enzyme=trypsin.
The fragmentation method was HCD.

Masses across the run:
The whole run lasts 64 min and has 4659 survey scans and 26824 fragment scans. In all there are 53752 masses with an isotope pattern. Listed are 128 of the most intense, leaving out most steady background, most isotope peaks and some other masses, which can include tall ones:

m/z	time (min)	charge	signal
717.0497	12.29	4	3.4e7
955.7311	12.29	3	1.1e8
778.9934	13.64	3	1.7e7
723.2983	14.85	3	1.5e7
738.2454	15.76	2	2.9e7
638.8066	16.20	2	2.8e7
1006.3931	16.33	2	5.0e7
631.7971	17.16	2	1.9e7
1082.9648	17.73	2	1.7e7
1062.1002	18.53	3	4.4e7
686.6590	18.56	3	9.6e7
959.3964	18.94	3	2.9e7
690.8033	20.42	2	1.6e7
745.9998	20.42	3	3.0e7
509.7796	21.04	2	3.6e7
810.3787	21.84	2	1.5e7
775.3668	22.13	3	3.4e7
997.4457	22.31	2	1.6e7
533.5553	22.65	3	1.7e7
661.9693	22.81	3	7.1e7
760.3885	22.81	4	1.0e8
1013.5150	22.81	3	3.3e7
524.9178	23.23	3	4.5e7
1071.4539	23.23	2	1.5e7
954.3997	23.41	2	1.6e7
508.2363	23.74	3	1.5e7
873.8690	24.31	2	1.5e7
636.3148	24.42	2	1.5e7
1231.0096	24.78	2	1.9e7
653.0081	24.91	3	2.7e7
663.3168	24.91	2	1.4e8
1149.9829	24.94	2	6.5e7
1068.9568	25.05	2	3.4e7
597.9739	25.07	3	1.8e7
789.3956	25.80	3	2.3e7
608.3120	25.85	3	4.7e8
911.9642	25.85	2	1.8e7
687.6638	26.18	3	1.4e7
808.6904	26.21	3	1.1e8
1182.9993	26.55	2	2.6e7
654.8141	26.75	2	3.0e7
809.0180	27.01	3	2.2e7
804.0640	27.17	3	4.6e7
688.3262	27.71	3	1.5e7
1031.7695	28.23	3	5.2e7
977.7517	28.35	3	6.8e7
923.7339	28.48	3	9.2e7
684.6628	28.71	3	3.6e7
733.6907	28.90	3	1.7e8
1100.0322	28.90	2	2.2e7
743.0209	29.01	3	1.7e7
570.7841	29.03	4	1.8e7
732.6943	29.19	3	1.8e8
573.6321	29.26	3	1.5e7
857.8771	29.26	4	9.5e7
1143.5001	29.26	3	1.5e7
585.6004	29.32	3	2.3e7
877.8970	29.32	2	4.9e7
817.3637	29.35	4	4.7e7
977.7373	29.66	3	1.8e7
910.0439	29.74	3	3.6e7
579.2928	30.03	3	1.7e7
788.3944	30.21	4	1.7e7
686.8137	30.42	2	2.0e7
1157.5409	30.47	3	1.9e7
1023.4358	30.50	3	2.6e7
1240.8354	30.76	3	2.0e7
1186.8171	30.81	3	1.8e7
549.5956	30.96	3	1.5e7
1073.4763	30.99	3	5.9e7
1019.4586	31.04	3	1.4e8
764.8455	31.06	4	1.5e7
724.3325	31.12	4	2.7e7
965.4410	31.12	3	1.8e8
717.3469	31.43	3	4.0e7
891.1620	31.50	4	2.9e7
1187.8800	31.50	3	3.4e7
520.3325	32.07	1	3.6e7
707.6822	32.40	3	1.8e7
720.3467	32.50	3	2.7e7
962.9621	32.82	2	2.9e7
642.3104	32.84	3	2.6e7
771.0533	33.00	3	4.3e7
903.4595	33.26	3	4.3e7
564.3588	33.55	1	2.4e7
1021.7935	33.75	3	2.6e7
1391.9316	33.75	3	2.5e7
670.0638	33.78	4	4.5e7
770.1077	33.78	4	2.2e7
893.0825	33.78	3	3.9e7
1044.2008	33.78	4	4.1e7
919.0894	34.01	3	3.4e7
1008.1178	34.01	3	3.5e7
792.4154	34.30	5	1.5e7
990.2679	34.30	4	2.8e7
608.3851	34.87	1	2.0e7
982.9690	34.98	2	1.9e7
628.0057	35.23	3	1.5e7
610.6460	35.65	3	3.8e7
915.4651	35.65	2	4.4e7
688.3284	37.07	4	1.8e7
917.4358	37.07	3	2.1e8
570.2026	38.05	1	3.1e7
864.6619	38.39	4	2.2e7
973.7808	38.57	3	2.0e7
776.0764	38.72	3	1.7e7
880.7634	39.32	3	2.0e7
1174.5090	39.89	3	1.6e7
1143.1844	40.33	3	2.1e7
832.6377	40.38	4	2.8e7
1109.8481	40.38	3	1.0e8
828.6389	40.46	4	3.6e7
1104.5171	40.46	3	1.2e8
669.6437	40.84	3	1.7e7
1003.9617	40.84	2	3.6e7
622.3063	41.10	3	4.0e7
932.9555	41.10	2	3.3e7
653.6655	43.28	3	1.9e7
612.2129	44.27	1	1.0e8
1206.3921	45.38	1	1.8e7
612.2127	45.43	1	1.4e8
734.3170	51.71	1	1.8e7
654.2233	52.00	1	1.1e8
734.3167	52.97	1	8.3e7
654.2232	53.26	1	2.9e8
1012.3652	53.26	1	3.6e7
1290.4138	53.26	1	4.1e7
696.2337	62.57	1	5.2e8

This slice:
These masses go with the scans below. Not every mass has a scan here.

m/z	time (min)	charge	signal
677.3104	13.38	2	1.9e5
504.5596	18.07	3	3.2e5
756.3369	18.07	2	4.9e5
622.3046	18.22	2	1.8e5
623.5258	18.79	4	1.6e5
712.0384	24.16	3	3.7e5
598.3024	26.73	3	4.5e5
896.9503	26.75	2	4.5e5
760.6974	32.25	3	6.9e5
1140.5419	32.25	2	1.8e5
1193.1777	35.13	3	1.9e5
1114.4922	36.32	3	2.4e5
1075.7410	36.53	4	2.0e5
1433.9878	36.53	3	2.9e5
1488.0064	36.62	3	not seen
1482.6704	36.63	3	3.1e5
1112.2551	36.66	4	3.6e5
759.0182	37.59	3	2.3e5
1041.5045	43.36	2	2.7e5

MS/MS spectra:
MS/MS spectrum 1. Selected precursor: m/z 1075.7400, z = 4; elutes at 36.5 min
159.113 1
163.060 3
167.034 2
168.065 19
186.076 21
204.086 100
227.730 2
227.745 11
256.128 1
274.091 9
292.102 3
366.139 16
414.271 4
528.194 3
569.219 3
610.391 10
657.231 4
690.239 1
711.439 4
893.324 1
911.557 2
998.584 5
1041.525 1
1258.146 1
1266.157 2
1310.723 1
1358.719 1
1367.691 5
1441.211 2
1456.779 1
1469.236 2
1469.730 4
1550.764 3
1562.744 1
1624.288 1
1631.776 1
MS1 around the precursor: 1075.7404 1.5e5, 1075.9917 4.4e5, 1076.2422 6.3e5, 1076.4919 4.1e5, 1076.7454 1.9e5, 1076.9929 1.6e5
Hits:
#1 SVSVAAGDSATLNC[+57.0215]TVSSLTPVGPIK with an N-glycan of about 1769 Da, composition not settled (90%)
Peak annotations: 414.271 [y4]; 610.391 [y6]; 711.439 [y7]; 911.557 [y9]; 998.584 [y10]; 256.128 [b3-H2O]; 1041.525 [b12-H2O]; 159.113 [a2]; 168.065 [HexNAc-2H2O oxonium]; 186.076 [HexNAc-H2O oxonium]; 204.086 [HexNAc oxonium]; 366.139 [HexHexNAc oxonium]; 528.194 [Hex2HexNAc oxonium]; 1266.157 [Y0^2+]; 1367.691 [Y1^2+]; 1469.236 [Y2^2+]; 1469.730 [Y2^2+ isotope]

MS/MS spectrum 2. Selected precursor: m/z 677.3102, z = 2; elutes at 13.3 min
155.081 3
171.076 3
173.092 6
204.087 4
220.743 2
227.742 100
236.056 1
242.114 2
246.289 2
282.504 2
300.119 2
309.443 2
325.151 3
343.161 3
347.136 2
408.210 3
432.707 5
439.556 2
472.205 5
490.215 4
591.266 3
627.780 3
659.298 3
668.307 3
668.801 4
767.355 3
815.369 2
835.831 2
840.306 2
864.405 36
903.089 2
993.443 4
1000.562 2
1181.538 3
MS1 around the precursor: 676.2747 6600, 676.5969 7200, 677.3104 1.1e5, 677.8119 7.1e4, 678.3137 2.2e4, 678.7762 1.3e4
Hits:
#1 ATSTEPSNSASSSK (90%)
Peak annotations: 408.210 [y4]; 767.355 [y8]; 864.405 [y9]; 432.707 [y9^2+]; 993.443 [y10]; 1181.538 [y12]; 591.266 [y12^2+]; 173.092 [b2]; 490.215 [b5]; 155.081 [b2-H2O]; 242.114 [b3-H2O]; 343.161 [b4-H2O]; 472.205 [b5-H2O]; 668.307 [precursor-H2O^2+]; 668.801 [precursor-NH3^2+]

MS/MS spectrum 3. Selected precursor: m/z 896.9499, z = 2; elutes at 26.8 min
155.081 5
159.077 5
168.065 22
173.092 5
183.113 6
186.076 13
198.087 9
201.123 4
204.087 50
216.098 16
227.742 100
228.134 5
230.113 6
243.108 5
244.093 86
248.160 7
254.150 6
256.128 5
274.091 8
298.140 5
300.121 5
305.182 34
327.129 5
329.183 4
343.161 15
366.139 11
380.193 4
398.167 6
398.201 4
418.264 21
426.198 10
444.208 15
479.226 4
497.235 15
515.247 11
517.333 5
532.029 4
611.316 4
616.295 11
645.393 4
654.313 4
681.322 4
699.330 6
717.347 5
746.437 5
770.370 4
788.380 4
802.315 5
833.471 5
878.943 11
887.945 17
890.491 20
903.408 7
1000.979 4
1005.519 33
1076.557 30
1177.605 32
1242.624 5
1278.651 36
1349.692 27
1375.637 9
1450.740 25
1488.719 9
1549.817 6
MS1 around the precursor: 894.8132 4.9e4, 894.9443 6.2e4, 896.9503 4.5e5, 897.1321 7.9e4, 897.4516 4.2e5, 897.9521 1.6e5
Hits:
#1 N[+0.9840]QVTATTADGSTQVIGTK (95%)
Peak annotations: 248.160 [y2]; 305.182 [y3]; 418.264 [y4]; 517.333 [y5]; 645.393 [y6]; 746.437 [y7]; 833.471 [y8]; 890.491 [y9]; 1005.519 [y10]; 1076.557 [y11]; 1177.605 [y12]; 1278.651 [y13]; 1349.692 [y14]; 1450.740 [y15]; 1549.817 [y16]; 244.093 [b2]; 343.161 [b3]; 444.208 [b4]; 515.247 [b5]; 616.295 [b6]; 717.347 [b7]; 788.380 [b8]; 903.408 [b9]; 1375.637 [b14]; 1488.719 [b15]; 426.198 [b4-H2O]; 497.235 [b5-H2O]; 699.330 [b7-H2O]; 770.370 [b8-H2O]; 216.098 [a2]; 887.945 [precursor-H2O^2+]; 155.081 [int. TA-H2O]; 159.077 [int. GT]; 173.092 [int. TA]; 183.113 [int. VT-H2O]; 201.123 [int. VT]; 228.134 [int. QV]; 230.113 [int. TQ]; 329.183 [int. QVT]

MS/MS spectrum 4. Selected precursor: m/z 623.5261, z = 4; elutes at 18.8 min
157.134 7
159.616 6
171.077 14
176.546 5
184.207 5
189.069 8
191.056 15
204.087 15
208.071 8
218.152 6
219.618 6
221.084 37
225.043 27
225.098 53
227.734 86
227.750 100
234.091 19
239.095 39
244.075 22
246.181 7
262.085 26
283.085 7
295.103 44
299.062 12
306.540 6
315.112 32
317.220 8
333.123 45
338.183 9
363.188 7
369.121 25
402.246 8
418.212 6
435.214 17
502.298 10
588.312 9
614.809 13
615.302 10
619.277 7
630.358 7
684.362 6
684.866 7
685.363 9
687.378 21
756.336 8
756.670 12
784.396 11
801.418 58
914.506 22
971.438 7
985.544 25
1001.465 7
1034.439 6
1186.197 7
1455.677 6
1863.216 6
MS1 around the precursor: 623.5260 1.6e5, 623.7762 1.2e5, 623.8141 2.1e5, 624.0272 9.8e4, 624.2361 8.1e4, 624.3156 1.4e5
Hits:
#1 SHLAEDSQTHSADGADGSHADLNR (90%)
Peak annotations: 402.246 [y3]; 588.312 [y5]; 363.188 [y6^2+]; 435.214 [y8^2+]; 756.336 [y22^3+]; 225.098 [b2]; 338.183 [b3]; 756.670 [y22^3+ isotope]
Looks chimeric with: C[+57.0215]TAINGQGQAVK [z=2] - 246.181 [y2]; 262.085 [b2]; 317.220 [y3]; 333.123 [b3]; 502.298 [y5]; 630.358 [y6]; 687.378 [y7]; 801.418 [y8]; 914.506 [y9]; 985.544 [y10]

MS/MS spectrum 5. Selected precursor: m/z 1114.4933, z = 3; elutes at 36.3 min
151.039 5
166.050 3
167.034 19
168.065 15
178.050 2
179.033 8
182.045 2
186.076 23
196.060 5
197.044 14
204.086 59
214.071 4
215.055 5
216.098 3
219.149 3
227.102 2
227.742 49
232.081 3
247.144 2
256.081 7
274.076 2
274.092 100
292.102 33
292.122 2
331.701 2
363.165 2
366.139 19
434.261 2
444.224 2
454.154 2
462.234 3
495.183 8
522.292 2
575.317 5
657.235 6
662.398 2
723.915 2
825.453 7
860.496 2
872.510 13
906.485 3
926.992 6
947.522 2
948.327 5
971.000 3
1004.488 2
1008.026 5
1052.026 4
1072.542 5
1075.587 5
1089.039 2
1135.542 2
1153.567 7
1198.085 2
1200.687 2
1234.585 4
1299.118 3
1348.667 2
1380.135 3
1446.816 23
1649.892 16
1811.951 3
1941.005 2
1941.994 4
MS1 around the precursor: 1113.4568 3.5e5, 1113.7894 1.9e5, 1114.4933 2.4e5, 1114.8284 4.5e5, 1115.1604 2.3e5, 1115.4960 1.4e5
Hits: no confident match

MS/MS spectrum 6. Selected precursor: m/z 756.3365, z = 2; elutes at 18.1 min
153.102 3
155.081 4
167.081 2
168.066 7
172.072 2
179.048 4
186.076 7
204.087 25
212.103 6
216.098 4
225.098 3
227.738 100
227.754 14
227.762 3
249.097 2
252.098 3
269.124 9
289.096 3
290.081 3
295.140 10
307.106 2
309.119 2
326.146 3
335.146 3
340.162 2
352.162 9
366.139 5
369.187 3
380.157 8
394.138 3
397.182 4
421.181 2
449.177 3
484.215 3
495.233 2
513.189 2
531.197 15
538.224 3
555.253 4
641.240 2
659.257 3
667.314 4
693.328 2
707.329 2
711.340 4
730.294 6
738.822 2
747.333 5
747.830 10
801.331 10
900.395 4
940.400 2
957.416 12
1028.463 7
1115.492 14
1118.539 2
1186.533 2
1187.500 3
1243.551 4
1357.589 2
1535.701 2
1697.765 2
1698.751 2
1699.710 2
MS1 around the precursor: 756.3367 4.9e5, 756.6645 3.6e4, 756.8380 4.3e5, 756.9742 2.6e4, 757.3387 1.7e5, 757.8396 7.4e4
Hits:
#1 GPNGASAGVAAQHSQC[+57.0215] (99%)
Peak annotations: 179.048 [y1]; 307.106 [y2]; 394.138 [y3]; 531.197 [y4]; 659.257 [y5]; 730.294 [y6]; 801.331 [y7]; 900.395 [y8]; 957.416 [y9]; 1028.463 [y10]; 1115.492 [y11]; 1186.533 [y12]; 1243.551 [y13]; 1357.589 [y14]; 155.081 [b2]; 269.124 [b3]; 326.146 [b4]; 397.182 [b5]; 484.215 [b6]; 555.253 [b7]; 711.340 [b9]; 1118.539 [b13]; 667.314 [b15^2+]; 289.096 [y2-H2O]; 290.081 [y2-NH3]; 513.189 [y4-H2O]; 641.240 [y5-H2O]; 940.400 [y9-NH3]; 252.098 [b3-NH3]; 309.119 [b4-NH3]; 380.157 [b5-NH3]; 538.224 [b7-NH3]; 693.328 [b9-H2O]; 369.187 [a5]; 747.333 [precursor-H2O^2+]; 747.830 [precursor-NH3^2+]; 172.072 [int. NG]; 212.103 [int. PN]; 216.098 [int. SQ]; 225.098 [int. HS]; 340.162 [int. PNGA]

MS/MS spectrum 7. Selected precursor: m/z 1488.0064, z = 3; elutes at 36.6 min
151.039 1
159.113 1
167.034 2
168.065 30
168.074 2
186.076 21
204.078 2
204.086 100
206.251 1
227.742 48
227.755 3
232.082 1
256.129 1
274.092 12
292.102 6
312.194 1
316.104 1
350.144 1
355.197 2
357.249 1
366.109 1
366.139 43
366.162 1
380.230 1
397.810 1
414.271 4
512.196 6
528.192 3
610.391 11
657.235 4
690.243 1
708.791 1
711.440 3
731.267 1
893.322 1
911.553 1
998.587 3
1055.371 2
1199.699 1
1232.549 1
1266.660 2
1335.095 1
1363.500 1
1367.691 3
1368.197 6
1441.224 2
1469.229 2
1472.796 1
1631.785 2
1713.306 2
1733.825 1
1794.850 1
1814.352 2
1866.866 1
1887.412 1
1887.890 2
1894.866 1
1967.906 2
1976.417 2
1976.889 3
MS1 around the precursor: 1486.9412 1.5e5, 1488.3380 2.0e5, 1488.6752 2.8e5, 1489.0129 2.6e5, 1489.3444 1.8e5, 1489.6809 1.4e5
Hits:
#1 SVSVAAGDSATLNC[+57.0215]TVSSLTPVGPIK, glycosylated (about 1931 Da of glycan, composition uncertain) (90%)
Peak annotations: 357.249 [y3]; 414.271 [y4]; 610.391 [y6]; 711.440 [y7]; 911.553 [y9]; 998.587 [y10]; 256.129 [b3-H2O]; 355.197 [b4-H2O]; 159.113 [a2]; 168.065 [HexNAc-2H2O oxonium]; 186.076 [HexNAc-H2O oxonium]; 204.086 [HexNAc oxonium]; 366.139 [HexHexNAc oxonium]; 512.196 [HexHexNAcFuc oxonium]; 528.192 [Hex2HexNAc oxonium]; 1367.691 [Y1^2+]; 1469.229 [Y2^2+]; 312.194 [int. LTP]; 1368.197 [Y1^2+ isotope]

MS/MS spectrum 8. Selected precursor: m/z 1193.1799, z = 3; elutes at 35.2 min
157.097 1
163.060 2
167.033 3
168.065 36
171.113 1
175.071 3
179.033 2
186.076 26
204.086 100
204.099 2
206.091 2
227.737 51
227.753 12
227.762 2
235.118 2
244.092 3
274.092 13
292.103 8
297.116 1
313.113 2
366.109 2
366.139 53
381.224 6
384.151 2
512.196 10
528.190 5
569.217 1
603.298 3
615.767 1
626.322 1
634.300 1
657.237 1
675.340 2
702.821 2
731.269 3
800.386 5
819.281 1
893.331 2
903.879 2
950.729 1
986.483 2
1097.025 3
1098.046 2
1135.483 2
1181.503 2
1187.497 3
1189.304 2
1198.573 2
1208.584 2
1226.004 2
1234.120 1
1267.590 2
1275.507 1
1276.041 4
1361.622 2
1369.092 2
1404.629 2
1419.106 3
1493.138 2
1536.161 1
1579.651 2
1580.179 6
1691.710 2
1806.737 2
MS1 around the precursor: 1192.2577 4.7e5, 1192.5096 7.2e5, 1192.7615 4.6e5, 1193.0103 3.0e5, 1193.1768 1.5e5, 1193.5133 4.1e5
Hits:
#1 SSSSASSFTSVVEETEGVDGDDTGMESVSSSGTPHK (90%)
Peak annotations: 381.224 [y3]; 626.322 [y6]; 800.386 [y8]; 986.483 [y10]; 1404.629 [y14]; 702.821 [y14^2+]; 1691.710 [y17]; 1806.737 [y18]; 903.879 [y18^2+]; 1226.004 [y24^2+]; 1419.106 [y28^2+]; 1536.161 [y30^2+]; 175.071 [b2]; 244.092 [b3-H2O]; 1187.497 [precursor-NH3^3+]

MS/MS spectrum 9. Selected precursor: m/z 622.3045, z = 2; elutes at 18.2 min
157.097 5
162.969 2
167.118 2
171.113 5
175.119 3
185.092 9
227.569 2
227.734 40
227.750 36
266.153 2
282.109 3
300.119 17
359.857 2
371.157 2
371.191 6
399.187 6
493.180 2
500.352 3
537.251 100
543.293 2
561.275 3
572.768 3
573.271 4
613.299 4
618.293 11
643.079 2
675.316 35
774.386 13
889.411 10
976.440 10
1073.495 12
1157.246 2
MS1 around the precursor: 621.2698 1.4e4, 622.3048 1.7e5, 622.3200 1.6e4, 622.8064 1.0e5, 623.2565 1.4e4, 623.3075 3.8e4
Hits:
#1 VAPSDVGGGGGTNR (99%)
Peak annotations: 175.119 [y1]; 561.275 [y6]; 618.293 [y7]; 675.316 [y8]; 774.386 [y9]; 889.411 [y10]; 976.440 [y11]; 1073.495 [y12]; 537.251 [y12^2+]; 572.768 [y13^2+]; 171.113 [b2]; 613.299 [precursor-H2O^2+]; 157.097 [int. VG]; 185.092 [int. PS]; 282.109 [int. PSD-H2O]; 300.119 [int. PSD]; 371.157 [int. APSD]; 399.187 [int. PSDV]; 573.271 [y13^2+ isotope]

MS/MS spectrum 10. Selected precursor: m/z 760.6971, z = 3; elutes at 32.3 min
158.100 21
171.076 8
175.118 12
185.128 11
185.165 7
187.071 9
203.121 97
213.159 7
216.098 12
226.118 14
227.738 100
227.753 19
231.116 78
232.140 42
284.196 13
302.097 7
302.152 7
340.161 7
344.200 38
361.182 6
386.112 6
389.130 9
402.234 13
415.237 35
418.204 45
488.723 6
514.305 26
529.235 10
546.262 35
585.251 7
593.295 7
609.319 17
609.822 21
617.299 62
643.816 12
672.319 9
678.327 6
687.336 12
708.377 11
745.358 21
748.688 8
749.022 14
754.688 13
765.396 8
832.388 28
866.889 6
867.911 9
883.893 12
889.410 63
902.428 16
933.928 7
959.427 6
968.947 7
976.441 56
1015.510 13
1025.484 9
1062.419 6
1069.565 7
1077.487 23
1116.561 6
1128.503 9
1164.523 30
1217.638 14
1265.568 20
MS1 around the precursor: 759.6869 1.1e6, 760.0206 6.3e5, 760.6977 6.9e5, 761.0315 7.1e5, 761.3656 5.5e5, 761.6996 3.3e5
Hits:
#1 MVLAVSDGELTSTSGSQAQGEGR (99%)
Peak annotations: 175.118 [y1]; 232.140 [y2]; 361.182 [y3]; 418.204 [y4]; 546.262 [y5]; 617.299 [y6]; 745.358 [y7]; 832.388 [y8]; 889.410 [y9]; 976.441 [y10]; 488.723 [y10^2+]; 1077.487 [y11]; 1164.523 [y12]; 1265.568 [y13]; 883.893 [y18^2+]; 968.947 [y20^2+]; 1025.484 [y21^2+]; 231.116 [b2]; 344.200 [b3]; 415.237 [b4]; 514.305 [b5]; 902.428 [b9]; 1015.510 [b10]; 1116.561 [b11]; 529.235 [y5-NH3]; 203.121 [a2]; 754.688 [precursor-H2O^3+]; 185.128 [int. LA]; 185.165 [int. VL-CO]; 187.071 [int. GE]; 213.159 [int. VL]; 216.098 [int. SQ]; 284.196 [int. VLA]; 302.097 [int. DGE]; 389.130 [int. SDGE]

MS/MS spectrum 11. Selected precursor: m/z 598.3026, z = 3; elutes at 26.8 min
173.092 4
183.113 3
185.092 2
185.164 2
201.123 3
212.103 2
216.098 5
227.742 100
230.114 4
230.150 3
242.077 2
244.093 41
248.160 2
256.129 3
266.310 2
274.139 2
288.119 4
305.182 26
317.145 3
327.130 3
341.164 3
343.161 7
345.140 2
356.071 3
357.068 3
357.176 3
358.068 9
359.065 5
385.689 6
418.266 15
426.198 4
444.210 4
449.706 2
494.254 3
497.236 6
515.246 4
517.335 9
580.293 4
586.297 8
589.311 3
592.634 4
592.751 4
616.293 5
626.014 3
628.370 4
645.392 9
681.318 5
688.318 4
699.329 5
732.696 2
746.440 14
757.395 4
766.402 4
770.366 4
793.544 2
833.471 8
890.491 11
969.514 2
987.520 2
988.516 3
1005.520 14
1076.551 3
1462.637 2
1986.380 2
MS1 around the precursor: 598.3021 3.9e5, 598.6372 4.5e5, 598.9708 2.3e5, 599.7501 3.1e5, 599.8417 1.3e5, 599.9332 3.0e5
Same neutral mass as scan 3, in a different charge state and at about the same time. Shared peaks include that scan's y4, y5, y6, y7, y8, y9, y10 and y11.
Hits:
#1 N[+0.9840]QVTATTADGSTQVIGTK (98%)
Peak annotations: 248.160 [y2]; 305.182 [y3]; 418.266 [y4]; 517.335 [y5]; 645.392 [y6]; 746.440 [y7]; 833.471 [y8]; 890.491 [y9]; 1005.520 [y10]; 1076.551 [y11]; 589.311 [y12^2+]; 244.093 [b2]; 343.161 [b3]; 444.210 [b4]; 515.246 [b5]; 616.293 [b6]; 230.150 [y2-H2O]; 201.123 [y4-NH3^2+]; 628.370 [y6-NH3]; 494.254 [y10-H2O^2+]; 766.402 [y16-H2O^2+]; 426.198 [b4-H2O]; 497.236 [b5-H2O]; 699.329 [b7-H2O]; 770.366 [b8-H2O]; 216.098 [a2]; 173.092 [int. TA]; 212.103 [int. TQ-H2O]; 230.114 [int. TQ]; 256.129 [int. TAT-H2O]; 274.139 [int. TAT]; 288.119 [int. TAD]; 317.145 [int. STQ]; 345.140 [int. TADG]

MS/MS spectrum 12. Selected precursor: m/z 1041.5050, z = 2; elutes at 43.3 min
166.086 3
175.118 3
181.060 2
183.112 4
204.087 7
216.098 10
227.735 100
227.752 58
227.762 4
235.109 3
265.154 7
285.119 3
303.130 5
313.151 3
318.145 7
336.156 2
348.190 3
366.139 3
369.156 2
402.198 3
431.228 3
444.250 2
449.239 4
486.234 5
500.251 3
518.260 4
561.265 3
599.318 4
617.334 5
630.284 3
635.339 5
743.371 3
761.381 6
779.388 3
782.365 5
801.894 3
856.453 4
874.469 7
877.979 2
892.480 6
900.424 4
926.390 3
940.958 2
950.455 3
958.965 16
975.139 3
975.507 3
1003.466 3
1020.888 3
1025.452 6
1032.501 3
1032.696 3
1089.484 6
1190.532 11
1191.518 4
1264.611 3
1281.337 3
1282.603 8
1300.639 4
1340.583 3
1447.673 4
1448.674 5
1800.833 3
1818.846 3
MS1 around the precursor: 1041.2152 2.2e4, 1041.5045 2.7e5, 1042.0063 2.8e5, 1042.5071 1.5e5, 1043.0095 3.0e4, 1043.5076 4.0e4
Hits:
#1 LSFTSVGSITSGYSQSSQVF (90%)
Peak annotations: 166.086 [y1]; 265.154 [y2]; 782.365 [y7]; 1089.484 [y10]; 1190.532 [y11]; 1447.673 [y14]; 348.190 [b3]; 449.239 [b4]; 635.339 [b6]; 779.388 [b8]; 892.480 [b9]; 1300.639 [b13]; 183.112 [b2-H2O]; 431.228 [b4-H2O]; 518.260 [b5-H2O]; 617.334 [b6-H2O]; 761.381 [b8-H2O]; 874.469 [b9-H2O]; 975.507 [b10-H2O]; 1800.833 [b18-NH3]; 1032.501 [precursor-H2O^2+]; 285.119 [int. SQS-H2O]; 303.130 [int. SQS]; 318.145 [int. SFT-H2O]; 336.156 [int. SFT]; 402.198 [int. SSQV]; 1448.674 [y14 isotope]

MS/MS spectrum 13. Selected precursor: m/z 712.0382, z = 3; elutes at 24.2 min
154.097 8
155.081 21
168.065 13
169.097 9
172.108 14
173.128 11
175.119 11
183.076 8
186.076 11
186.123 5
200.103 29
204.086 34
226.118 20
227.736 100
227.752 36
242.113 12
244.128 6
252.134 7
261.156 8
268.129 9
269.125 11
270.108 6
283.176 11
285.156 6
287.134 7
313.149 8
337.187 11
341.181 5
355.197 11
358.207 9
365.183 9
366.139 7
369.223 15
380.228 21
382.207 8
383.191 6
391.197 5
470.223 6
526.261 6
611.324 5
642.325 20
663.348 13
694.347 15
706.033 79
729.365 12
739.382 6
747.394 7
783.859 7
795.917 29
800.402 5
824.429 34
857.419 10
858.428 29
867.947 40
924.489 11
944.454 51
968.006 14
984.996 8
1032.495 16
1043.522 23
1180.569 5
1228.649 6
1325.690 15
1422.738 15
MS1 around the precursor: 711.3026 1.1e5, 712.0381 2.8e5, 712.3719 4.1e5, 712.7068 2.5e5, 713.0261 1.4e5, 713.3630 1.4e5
Hits:
#1 QASISGPAPPK[+57.0215]VSGASPGGQQR (90%)
Peak annotations: 175.119 [y1]; 642.325 [y6]; 729.365 [y7]; 365.183 [y7^2+]; 800.402 [y8]; 857.419 [y9]; 944.454 [y10]; 1043.522 [y11]; 1228.649 [y12]; 1325.690 [y13]; 663.348 [y13^2+]; 1422.738 [y14]; 747.394 [y15^2+]; 795.917 [y16^2+]; 824.429 [y17^2+]; 867.947 [y18^2+]; 924.489 [y19^2+]; 968.006 [y20^2+]; 200.103 [b2]; 287.134 [b3]; 183.076 [b2-NH3]; 269.125 [b3-H2O]; 270.108 [b3-NH3]; 382.207 [b4-H2O]; 383.191 [b4-NH3]; 470.223 [b5-NH3]; 526.261 [b6-H2O]; 694.347 [b8-H2O]; 172.108 [a2]; 706.033 [precursor-H2O^3+]; 155.081 [int. GP]; 169.097 [int. PA]; 226.118 [int. GPA]; 242.113 [int. SGP]; 244.128 [int. VSG]; 283.176 [int. PK[+57.0215]]; 313.149 [int. SGPA]; 355.197 [int. ISGP]; 380.228 [int. PPK[+57.0215]]

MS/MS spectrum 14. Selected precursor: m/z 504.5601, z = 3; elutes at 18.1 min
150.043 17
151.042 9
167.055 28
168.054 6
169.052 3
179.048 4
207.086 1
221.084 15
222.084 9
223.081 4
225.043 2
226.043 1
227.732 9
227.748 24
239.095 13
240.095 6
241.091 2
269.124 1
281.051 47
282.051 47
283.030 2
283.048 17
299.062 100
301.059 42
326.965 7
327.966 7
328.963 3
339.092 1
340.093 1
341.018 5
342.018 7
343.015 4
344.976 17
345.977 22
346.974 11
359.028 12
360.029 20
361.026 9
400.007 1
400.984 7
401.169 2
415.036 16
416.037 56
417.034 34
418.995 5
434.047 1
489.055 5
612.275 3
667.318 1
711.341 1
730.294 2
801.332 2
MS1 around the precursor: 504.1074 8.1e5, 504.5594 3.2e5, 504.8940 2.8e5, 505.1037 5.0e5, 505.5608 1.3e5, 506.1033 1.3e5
Hits:
#1 GPNGASAGVAAQHSQC[+57.0215] (45%)
#2 none of these (55%)
Peak annotations: 179.048 [y1]; 730.294 [y6]; 801.332 [y7]; 401.169 [y7^2+]; 269.124 [b3]; 612.275 [b8]; 711.341 [b9]; 667.318 [b15^2+]

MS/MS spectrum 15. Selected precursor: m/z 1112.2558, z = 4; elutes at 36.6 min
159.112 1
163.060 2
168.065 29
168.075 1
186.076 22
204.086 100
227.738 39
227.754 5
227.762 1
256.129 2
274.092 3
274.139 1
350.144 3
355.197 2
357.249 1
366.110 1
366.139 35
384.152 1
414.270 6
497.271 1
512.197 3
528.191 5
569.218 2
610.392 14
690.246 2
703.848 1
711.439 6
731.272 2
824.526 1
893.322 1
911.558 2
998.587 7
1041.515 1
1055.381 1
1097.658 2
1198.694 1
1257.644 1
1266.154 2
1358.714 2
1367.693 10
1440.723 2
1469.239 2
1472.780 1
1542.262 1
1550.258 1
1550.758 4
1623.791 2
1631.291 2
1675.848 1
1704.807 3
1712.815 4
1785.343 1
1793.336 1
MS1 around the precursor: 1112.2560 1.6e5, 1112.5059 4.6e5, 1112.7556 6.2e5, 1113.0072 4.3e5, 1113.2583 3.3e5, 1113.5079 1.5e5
Hits:
#1 SVSVAAGDSATLNC[+57.0215]TVSSLTPVGPIK carrying about 1915 Da of N-glycan of unsettled composition (90%)
Peak annotations: 357.249 [y3]; 414.270 [y4]; 610.392 [y6]; 711.439 [y7]; 824.526 [y8]; 911.558 [y9]; 998.587 [y10]; 1097.658 [y11]; 1198.694 [y12]; 1358.714 [y13]; 1472.780 [y14]; 274.139 [b3]; 256.129 [b3-H2O]; 355.197 [b4-H2O]; 497.271 [b6-H2O]; 1041.515 [b12-H2O]; 159.112 [a2]; 168.065 [HexNAc-2H2O oxonium]; 186.076 [HexNAc-H2O oxonium]; 204.086 [HexNAc oxonium]; 366.139 [HexHexNAc oxonium]; 512.197 [HexHexNAcFuc oxonium]; 528.191 [Hex2HexNAc oxonium]; 1266.154 [Y0^2+]; 1367.693 [Y1^2+]; 1440.723 [Y1+Fuc^2+]; 1469.239 [Y2^2+]; 1542.262 [Y2+Fuc^2+]; 1550.258 [Y3^2+]; 1631.291 [Y4^2+]; 1550.758 [Y3^2+ isotope]

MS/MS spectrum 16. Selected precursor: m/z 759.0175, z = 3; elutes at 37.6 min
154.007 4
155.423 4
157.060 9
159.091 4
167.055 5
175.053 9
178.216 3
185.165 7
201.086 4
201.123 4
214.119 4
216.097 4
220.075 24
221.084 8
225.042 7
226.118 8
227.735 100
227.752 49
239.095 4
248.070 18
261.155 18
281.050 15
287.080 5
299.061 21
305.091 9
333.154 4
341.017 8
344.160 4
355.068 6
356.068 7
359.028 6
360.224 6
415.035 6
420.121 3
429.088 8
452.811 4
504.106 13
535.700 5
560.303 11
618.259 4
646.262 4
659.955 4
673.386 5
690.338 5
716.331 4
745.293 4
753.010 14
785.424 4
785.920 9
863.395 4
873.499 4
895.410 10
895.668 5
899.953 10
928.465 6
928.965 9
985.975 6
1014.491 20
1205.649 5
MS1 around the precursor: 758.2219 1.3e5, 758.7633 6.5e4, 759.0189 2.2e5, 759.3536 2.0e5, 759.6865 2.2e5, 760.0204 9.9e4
Hits:
#1 C[+57.0215]SGN[+0.9840]GGGDVHQGFQSLLAEVNK (98%)
Peak annotations: 261.155 [y2]; 360.224 [y3]; 560.303 [y5]; 673.386 [y6]; 873.499 [y8]; 1205.649 [y11]; 785.424 [y14^2+]; 899.953 [y17^2+]; 928.465 [y18^2+]; 985.975 [y19^2+]; 1014.491 [y20^2+]; 248.070 [b2]; 305.091 [b3]; 420.121 [b4]; 535.700 [b11^2+]; 745.293 [b15^2+]; 287.080 [b3-H2O]; 220.075 [a2]; 753.010 [precursor-H2O^3+]; 333.154 [int. QGF]; 928.965 [y18^2+ isotope]

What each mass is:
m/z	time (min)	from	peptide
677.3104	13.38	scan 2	ATSTEPSNSASSSK
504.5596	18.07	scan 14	GPNGASAGVAAQHSQC[+57.0215] (only a guess)
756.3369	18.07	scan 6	GPNGASAGVAAQHSQC[+57.0215]
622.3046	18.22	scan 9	VAPSDVGGGGGTNR
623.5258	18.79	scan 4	SHLAEDSQTHSADGADGSHADLNR
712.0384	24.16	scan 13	QASISGPAPPK[+57.0215]VSGASPGGQQR
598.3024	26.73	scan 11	N[+0.9840]QVTATTADGSTQVIGTK
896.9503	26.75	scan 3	N[+0.9840]QVTATTADGSTQVIGTK
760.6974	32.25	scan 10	MVLAVSDGELTSTSGSQAQGEGR
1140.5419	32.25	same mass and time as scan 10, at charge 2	MVLAVSDGELTSTSGSQAQGEGR
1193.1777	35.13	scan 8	SSSSASSFTSVVEETEGVDGDDTGMESVSSSGTPHK
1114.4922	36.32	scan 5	unassigned
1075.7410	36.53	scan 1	SVSVAAGDSATLNC[+57.0215]TVSSLTPVGPIK with an N-glycan of about 1769 Da, composition not settled
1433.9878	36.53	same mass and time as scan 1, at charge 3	SVSVAAGDSATLNC[+57.0215]TVSSLTPVGPIK, glycosylated (about 1769 Da of glycan, composition uncertain)
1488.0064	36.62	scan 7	SVSVAAGDSATLNC[+57.0215]TVSSLTPVGPIK with an N-glycan of about 1931 Da, composition not settled
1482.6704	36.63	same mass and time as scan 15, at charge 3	SVSVAAGDSATLNC[+57.0215]TVSSLTPVGPIK plus an N-glycan near 1915 Da; its composition is open
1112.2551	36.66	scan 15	SVSVAAGDSATLNC[+57.0215]TVSSLTPVGPIK plus an N-glycan near 1915 Da; its composition is open
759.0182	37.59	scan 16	C[+57.0215]SGN[+0.9840]GGGDVHQGFQSLLAEVNK
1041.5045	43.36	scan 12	LSFTSVGSITSGYSQSSQVF